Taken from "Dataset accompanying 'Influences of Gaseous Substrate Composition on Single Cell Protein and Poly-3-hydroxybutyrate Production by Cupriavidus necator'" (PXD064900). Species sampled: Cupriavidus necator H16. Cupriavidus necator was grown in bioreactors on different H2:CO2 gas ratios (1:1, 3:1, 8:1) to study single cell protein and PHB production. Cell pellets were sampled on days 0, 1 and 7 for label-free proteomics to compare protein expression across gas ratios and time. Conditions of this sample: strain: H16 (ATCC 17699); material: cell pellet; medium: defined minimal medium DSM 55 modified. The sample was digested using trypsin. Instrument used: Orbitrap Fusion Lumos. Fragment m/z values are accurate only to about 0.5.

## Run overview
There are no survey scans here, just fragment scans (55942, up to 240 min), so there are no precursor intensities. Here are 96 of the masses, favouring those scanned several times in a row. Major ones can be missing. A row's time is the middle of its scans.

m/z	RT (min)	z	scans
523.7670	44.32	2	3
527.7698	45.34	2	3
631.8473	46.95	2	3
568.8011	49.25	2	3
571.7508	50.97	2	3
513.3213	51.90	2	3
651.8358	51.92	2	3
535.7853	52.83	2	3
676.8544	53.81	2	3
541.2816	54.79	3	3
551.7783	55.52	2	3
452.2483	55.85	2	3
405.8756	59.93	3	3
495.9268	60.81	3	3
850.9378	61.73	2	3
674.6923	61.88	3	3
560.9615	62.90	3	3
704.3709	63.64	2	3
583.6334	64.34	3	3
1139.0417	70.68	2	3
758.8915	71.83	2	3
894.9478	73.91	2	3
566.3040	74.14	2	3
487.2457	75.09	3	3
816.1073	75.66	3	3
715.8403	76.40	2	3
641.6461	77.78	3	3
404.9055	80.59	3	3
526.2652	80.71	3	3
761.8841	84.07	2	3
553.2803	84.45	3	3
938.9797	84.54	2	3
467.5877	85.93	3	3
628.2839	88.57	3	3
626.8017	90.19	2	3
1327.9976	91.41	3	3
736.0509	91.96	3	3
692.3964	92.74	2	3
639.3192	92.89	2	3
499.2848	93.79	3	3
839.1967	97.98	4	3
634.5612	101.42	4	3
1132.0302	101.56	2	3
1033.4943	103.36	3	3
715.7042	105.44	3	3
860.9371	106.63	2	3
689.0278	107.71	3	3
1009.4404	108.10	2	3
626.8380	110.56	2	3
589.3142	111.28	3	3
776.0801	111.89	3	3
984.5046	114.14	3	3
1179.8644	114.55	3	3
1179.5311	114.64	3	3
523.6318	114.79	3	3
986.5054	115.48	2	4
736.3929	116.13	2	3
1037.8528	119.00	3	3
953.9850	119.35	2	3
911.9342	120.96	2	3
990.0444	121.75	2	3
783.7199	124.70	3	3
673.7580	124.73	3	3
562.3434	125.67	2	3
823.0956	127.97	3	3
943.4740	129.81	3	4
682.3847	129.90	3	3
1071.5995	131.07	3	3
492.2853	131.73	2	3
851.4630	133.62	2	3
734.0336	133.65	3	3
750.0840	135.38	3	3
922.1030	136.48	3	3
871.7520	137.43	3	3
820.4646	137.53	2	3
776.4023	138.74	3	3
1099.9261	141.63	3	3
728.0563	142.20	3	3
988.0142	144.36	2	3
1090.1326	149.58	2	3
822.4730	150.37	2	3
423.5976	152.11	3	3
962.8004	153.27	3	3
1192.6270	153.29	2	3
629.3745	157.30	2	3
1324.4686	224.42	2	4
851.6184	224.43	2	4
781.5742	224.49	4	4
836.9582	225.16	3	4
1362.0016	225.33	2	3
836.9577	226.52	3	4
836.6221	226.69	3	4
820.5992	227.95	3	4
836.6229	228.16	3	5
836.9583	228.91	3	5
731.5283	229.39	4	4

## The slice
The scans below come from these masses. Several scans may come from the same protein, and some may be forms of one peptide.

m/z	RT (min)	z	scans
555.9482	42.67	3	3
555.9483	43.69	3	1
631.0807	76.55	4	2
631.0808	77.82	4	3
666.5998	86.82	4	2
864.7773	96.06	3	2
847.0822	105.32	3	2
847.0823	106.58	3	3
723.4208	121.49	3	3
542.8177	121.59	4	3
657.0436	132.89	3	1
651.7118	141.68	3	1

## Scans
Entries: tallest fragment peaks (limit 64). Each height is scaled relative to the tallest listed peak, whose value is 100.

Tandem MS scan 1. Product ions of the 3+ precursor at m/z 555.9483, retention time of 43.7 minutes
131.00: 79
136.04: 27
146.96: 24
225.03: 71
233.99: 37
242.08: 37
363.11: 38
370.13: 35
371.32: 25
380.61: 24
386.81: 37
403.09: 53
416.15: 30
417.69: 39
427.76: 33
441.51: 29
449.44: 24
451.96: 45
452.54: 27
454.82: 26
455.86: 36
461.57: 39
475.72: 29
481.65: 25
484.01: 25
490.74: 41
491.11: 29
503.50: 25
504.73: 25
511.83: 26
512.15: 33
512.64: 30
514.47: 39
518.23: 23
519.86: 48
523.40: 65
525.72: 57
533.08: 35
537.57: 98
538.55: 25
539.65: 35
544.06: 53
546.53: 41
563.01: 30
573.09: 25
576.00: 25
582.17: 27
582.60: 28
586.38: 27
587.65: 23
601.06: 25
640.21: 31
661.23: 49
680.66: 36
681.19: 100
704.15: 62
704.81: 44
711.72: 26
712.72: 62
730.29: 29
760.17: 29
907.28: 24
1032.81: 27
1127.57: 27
Fragment annotation: 146.96: y1; 233.99: y2; 533.08: y5; 661.23: y6; 907.28: y8; 582.60: y11(2+); 712.72: y13(2+); 475.72: y13(3+); 242.08: b2; 503.50: b9(2+); 681.19: b12(2+); 380.61: y7(2+) or b7(2+); 518.23: y9(2+) or y14(3+); 760.17: b14(2+) or y7
Best match: LQNM[Oxidation]GAQM[Oxidation]VKEVASK
P(correct): 99%

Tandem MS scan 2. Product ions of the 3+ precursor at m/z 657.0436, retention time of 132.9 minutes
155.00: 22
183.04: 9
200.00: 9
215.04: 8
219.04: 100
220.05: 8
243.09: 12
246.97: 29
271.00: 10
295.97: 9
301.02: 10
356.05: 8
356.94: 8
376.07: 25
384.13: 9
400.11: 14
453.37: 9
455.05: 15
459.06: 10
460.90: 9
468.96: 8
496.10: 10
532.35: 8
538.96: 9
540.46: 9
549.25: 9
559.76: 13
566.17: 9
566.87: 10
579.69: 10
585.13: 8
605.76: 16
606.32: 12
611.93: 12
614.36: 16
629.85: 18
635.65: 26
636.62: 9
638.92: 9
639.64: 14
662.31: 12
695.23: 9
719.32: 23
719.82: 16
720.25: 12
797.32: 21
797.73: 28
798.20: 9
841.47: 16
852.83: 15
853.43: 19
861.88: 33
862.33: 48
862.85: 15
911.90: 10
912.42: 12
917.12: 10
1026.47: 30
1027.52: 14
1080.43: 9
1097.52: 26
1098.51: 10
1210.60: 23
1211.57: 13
Fragment annotation: 301.02: y3; 841.47: y8; 912.42: y9; 1026.47: y10; 1097.52: y11; 549.25: y11(2+); 1210.60: y12; 605.76: y12(2+); 662.31: y13(2+); 797.32: y16(2+); 862.33: y17(2+); 246.97: b2; 376.07: b3; 219.04: a2; 614.36: y6 or b12(2+); 911.90: b18(2+) or y18(2+); 1027.52: y10 M+1; 1098.51: y11 M+1; 1211.57: y12 M+1
Best match: M[Oxidation]VEGVNILANAVKVTLGPK
P(correct): 99%

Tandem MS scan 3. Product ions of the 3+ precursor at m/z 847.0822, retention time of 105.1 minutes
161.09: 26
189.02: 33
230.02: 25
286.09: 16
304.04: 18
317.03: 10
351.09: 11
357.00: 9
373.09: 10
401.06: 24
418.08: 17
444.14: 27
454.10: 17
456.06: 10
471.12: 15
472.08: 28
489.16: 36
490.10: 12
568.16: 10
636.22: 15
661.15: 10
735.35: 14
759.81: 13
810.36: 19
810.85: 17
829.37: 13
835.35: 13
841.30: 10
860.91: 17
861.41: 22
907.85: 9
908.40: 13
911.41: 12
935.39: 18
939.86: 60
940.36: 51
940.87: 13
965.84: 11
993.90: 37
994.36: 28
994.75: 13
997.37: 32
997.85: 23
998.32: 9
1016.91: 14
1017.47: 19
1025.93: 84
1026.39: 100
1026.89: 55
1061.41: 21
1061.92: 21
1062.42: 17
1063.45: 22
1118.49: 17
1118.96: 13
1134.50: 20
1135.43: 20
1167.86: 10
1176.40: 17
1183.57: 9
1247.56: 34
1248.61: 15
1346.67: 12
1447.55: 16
Fragment annotation: 351.09: y3; 636.22: y5; 735.35: y6; 935.39: y8; 1063.45: y9; 1134.50: y10; 1247.56: y11; 1346.67: y12; 759.81: y14(2+); 810.36: y15(2+); 861.41: y16(2+); 911.41: y17(2+); 939.86: y18(2+); 997.37: y19(2+); 1026.39: y20(2+); 1061.92: y21(2+); 1118.49: y22(2+); 189.02: b2; 304.04: b3; 418.08: b4; 489.16: b5; 661.15: b7; 1016.91: y20-18(2+); 286.09: b3-18; 401.06: b4-17; 471.12: b5-18; 472.08: b5-17; 161.09: a2; 1176.40: b13-17 or y23(2+); 841.30: parent-18(3+); 490.10: b5 M+1; 1248.61: y11 M+1
Best match: TSDNAGDGTTTATVLAQSIVREGM[Oxidation]K
P(correct): 99%

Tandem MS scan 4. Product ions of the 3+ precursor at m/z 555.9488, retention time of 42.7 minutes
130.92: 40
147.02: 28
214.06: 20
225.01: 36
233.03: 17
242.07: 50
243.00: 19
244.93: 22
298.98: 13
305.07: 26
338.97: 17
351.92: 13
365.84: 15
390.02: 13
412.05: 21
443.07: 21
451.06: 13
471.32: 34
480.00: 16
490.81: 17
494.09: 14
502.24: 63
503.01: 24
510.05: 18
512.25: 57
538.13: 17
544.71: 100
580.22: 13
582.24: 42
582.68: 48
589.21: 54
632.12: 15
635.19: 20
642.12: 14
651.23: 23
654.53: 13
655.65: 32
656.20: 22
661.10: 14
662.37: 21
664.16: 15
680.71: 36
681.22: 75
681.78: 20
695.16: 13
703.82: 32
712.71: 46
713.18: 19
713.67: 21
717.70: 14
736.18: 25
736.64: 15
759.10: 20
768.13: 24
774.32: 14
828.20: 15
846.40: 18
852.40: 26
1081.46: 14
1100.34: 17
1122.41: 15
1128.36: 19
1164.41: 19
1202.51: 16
The same precursor as scan 1. The peaks in common include scan 1's b2, b12(2+), y1, y6, y11(2+) and y13(2+).
Fragment annotation: 147.02: y1; 305.07: y3; 661.10: y6; 582.68: y11(2+); 655.65: y12(2+); 712.71: y13(2+); 242.07: b2; 759.10: b7; 632.12: b11(2+); 681.22: b12(2+); 225.01: b2-17; 214.06: a2
Best match: LQNM[Oxidation]GAQM[Oxidation]VKEVASK
P(correct): 95%

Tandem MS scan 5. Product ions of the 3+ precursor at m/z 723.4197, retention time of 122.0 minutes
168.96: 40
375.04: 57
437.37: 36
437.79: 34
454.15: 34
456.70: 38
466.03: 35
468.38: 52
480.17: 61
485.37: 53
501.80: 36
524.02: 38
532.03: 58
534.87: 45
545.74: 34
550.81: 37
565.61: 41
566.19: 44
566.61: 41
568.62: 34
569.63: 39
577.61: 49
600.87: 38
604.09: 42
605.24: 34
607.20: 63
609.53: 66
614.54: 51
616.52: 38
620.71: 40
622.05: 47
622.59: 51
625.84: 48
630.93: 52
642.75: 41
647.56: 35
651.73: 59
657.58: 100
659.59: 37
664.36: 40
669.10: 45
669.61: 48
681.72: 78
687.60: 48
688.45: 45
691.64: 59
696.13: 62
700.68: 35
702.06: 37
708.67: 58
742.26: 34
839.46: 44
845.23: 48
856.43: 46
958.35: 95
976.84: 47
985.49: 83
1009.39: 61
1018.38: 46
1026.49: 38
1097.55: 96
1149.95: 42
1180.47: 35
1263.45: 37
Fragment annotation: 742.26: y7; 1026.49: y10; 1097.55: y11; 985.49: y19(2+); 845.23: b8; 958.35: b9; 664.36: b13(2+)
Best match: AKM[Oxidation]VEGVNILANAVKVTLGPK
P(correct): 90%

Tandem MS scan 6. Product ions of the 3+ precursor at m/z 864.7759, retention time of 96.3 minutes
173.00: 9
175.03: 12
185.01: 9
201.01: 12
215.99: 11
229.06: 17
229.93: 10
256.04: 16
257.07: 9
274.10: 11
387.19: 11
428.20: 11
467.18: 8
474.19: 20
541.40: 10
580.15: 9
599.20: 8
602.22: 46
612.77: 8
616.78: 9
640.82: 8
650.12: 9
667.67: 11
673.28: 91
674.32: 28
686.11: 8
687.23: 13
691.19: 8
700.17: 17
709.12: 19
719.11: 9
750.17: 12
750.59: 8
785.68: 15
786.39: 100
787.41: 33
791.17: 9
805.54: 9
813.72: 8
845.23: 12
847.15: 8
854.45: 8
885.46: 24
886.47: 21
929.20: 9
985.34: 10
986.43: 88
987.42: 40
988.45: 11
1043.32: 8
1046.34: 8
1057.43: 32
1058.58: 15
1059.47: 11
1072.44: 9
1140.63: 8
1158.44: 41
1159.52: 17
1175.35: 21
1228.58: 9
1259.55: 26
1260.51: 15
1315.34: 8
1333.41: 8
Fragment annotation: 175.03: y1; 274.10: y2; 387.19: y3; 474.19: y4; 602.22: y5; 673.28: y6; 786.39: y7; 885.46: y8; 986.43: y9; 1057.43: y10; 1158.44: y11; 1259.55: y12; 229.06: b2; 467.18: b9(2+); 1175.35: b12; 616.78: b13(2+); 1333.41: b14; 667.67: b14(2+); 854.45: b18(2+); 256.04: y2-18; 599.20: b6-17; 985.34: b10-18; 1043.32: b11-17; 845.23: b18-18(2+); 201.01: a2; 674.32: y6 M+1; 787.41: y7 M+1; 987.42: y9 M+1; 1058.58: y10 M+1; 1159.52: y11 M+1; 1260.51: y12 M+1
Best match: EVASKTSDNAGDGTTTATVLAQSIVR
P(correct): 99%

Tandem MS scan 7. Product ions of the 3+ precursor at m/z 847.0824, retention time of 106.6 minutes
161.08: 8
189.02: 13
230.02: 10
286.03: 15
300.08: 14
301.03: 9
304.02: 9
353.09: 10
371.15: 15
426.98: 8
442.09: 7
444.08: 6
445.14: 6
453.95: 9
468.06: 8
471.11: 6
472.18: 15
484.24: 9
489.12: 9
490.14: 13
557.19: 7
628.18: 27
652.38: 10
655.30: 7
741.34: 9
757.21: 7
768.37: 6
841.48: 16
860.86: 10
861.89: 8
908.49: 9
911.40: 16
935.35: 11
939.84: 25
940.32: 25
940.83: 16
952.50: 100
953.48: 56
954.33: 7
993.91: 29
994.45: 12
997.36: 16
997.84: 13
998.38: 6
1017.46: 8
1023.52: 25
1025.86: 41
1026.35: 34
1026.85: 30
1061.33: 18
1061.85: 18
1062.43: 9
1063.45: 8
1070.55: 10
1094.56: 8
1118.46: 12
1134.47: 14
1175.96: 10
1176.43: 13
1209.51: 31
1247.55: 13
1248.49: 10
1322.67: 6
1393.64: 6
Same precursor as scan 3, but 2 min later. Recurring here: that scan's y8, y10, y11, y17(2+), y18(2+), y19(2+), y21(2+) and y22(2+).
Fragment annotation: 935.35: y8; 1134.47: y10; 1247.55: y11; 860.86: y16(2+); 911.40: y17(2+); 940.32: y18(2+); 997.36: y19(2+); 1025.86: y20(2+); 1061.85: y21(2+); 1118.46: y22(2+); 1175.96: y23(2+); 189.02: b2; 304.02: b3; 489.12: b5; 952.50: b20(2+); 286.03: b3-18; 471.11: b5-18; 472.18: b5-17; 161.08: a2; 841.48: parent-18(3+); 1248.49: y11 M+1
Best match: TSDNAGDGTTTATVLAQSIVREGM[Oxidation]K
P(correct): 99%

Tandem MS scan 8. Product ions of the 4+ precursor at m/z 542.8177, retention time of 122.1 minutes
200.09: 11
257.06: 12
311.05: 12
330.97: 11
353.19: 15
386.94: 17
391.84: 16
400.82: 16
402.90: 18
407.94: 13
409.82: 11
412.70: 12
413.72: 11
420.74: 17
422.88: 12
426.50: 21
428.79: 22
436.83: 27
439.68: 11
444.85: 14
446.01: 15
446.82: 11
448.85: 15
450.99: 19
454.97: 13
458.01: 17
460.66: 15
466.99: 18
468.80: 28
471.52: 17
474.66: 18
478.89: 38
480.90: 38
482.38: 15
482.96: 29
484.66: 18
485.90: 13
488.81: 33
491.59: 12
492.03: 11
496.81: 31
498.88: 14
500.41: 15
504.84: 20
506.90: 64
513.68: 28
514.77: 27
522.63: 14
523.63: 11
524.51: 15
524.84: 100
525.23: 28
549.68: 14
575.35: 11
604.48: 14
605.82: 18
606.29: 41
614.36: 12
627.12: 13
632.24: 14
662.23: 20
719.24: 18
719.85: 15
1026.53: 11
Against scan 2, this peptide measures about 199.13 Da heavier. The peaks in common include scan 2's y10 and y11(2+). Shifted by that mass: that scan's b3 to 575.35 (b5 here).
Fragment annotation: 614.36: y6; 1026.53: y10; 549.68: y11(2+); 606.29: y12(2+); 200.09: b2; 575.35: b5; 632.24: b6
Best match: AKM[Oxidation]VEGVNILANAVKVTLGPK
P(correct): 99%

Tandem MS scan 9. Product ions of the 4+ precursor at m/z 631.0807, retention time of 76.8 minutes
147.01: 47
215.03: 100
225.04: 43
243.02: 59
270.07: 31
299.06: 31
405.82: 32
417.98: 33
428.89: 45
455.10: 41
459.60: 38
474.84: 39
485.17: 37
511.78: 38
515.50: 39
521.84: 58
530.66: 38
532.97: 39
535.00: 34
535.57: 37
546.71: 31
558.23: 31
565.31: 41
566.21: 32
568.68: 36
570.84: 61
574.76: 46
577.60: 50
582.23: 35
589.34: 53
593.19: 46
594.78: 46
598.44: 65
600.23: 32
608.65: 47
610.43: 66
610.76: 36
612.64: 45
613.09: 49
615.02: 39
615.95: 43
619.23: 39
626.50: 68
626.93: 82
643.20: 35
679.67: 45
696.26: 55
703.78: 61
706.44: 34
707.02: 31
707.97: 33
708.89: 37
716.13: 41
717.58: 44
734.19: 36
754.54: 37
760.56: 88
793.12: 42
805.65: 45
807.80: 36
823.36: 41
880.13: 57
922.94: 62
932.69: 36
Fragment annotation: 147.01: y1; 582.23: y11(2+); 243.02: b2; 807.80: b14(2+); 215.03: a2; 485.17: b4 or b8(2+); 679.67: b11(2+) or y18(3+); 760.56: y7 or y20(3+); 626.50: parent-18(4+)
Best match: EIELKDKLQNM[Oxidation]GAQM[Oxidation]VKEVASK
P(correct): 98%

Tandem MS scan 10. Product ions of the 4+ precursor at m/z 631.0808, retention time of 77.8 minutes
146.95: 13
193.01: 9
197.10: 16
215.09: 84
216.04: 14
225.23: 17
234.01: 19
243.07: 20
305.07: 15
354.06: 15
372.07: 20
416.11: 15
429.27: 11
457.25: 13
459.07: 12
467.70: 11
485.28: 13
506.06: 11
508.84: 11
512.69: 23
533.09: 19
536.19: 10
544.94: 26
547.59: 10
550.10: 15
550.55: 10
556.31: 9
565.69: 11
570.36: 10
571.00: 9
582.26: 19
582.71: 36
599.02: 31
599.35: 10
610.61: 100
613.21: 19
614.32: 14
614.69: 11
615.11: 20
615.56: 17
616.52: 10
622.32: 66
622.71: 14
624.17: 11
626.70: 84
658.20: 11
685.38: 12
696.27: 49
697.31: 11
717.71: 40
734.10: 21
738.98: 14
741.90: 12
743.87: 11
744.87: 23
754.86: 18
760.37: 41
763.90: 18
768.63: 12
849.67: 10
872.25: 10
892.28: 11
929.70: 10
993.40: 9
Same precursor as scan 9. The peaks in common include that scan's b2, y1 and y11(2+).
Fragment annotation: 146.95: y1; 234.01: y2; 305.07: y3; 533.09: y5; 760.37: y7; 582.71: y11(2+); 599.02: y16(3+); 717.71: y19(3+); 243.07: b2; 372.07: b3; 613.21: b5; 743.87: b13(2+); 354.06: b3-18; 215.09: a2; 485.28: b8(2+) or b4; 626.70: parent-18(4+)
Best match: EIELKDKLQNM[Oxidation]GAQM[Oxidation]VKEVASK
P(correct): 99%

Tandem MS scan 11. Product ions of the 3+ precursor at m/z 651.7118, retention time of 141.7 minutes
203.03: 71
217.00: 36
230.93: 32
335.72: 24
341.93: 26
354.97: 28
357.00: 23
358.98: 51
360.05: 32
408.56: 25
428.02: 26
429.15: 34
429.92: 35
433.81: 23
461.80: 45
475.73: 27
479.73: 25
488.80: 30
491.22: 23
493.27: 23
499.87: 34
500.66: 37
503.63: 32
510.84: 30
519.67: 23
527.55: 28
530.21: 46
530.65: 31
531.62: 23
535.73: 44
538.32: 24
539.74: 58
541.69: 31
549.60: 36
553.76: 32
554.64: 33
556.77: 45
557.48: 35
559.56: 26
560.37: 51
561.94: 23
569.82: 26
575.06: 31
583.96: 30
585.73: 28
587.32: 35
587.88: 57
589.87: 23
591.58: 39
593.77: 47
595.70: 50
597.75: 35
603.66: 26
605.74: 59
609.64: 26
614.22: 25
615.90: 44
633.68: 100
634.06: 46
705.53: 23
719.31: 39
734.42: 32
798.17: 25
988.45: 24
Relative to scan 2, this peptide measures about 16.00 Da lighter. Shared peaks include that scan's y11(2+) and y12(2+). Shifted by that mass: that scan's b2 to 230.93.
Fragment annotation: 614.22: y6; 549.60: y11(2+); 605.74: y12(2+); 719.31: y14(2+); 230.93: b2; 556.77: b11(2+); 203.03: a2
Best match: MVEGVNILANAVKVTLGPK
P(correct): 90%

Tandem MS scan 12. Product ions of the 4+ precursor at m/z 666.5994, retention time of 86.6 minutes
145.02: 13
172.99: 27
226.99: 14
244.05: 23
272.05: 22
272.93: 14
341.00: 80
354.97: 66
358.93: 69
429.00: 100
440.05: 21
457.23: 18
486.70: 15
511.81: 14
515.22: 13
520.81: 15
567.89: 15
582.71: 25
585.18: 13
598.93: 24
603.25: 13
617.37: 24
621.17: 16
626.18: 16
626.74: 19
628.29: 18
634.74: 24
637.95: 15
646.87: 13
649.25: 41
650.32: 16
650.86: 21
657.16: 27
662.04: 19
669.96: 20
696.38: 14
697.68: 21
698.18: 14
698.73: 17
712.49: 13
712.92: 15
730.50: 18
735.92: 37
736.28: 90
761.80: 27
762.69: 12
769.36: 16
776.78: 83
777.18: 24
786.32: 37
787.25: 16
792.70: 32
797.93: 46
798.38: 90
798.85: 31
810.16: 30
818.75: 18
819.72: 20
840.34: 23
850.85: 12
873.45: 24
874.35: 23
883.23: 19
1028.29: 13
Fragment annotation: 649.25: y6; 697.68: y12(2+); 761.80: y13(2+); 883.23: y15(2+); 736.28: y19(3+); 798.38: y21(3+); 172.99: b2; 272.05: b3; 786.32: b8; 145.02: a2; 244.05: a3; 769.36: y20(3+) or b8-17; 662.04: parent-18(4+); 650.32: y6 M+1; 787.25: b8 M+1
Best match: DGVSVAKEIELKDKLQNM[Oxidation]GAQM[Oxidation]VK
P(correct): 99%

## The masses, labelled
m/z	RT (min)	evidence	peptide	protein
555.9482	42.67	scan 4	LQNM[Oxidation]GAQM[Oxidation]VKEVASK	groEL
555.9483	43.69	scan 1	LQNM[Oxidation]GAQM[Oxidation]VKEVASK	groEL
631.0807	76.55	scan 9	EIELKDKLQNM[Oxidation]GAQM[Oxidation]VKEVASK	groEL
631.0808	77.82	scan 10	EIELKDKLQNM[Oxidation]GAQM[Oxidation]VKEVASK	groEL
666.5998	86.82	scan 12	DGVSVAKEIELKDKLQNM[Oxidation]GAQM[Oxidation]VK	groEL
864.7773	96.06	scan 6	EVASKTSDNAGDGTTTATVLAQSIVR	groEL
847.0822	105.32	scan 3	TSDNAGDGTTTATVLAQSIVREGM[Oxidation]K	groEL
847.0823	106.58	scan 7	TSDNAGDGTTTATVLAQSIVREGM[Oxidation]K	groEL
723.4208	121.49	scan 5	AKM[Oxidation]VEGVNILANAVKVTLGPK	groEL
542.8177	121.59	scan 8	AKM[Oxidation]VEGVNILANAVKVTLGPK	groEL
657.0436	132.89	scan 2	M[Oxidation]VEGVNILANAVKVTLGPK	groEL
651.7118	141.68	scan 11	MVEGVNILANAVKVTLGPK	groEL

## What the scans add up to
- Scans 1, 2, 3, 4, 5, 6, 7, 8, 9, 10, 11 and 12: 7 peptides of Chaperonin GroEL (groEL, Q0KDR7). These scans cover residues 14-34 and 52-105 of its 547 residues.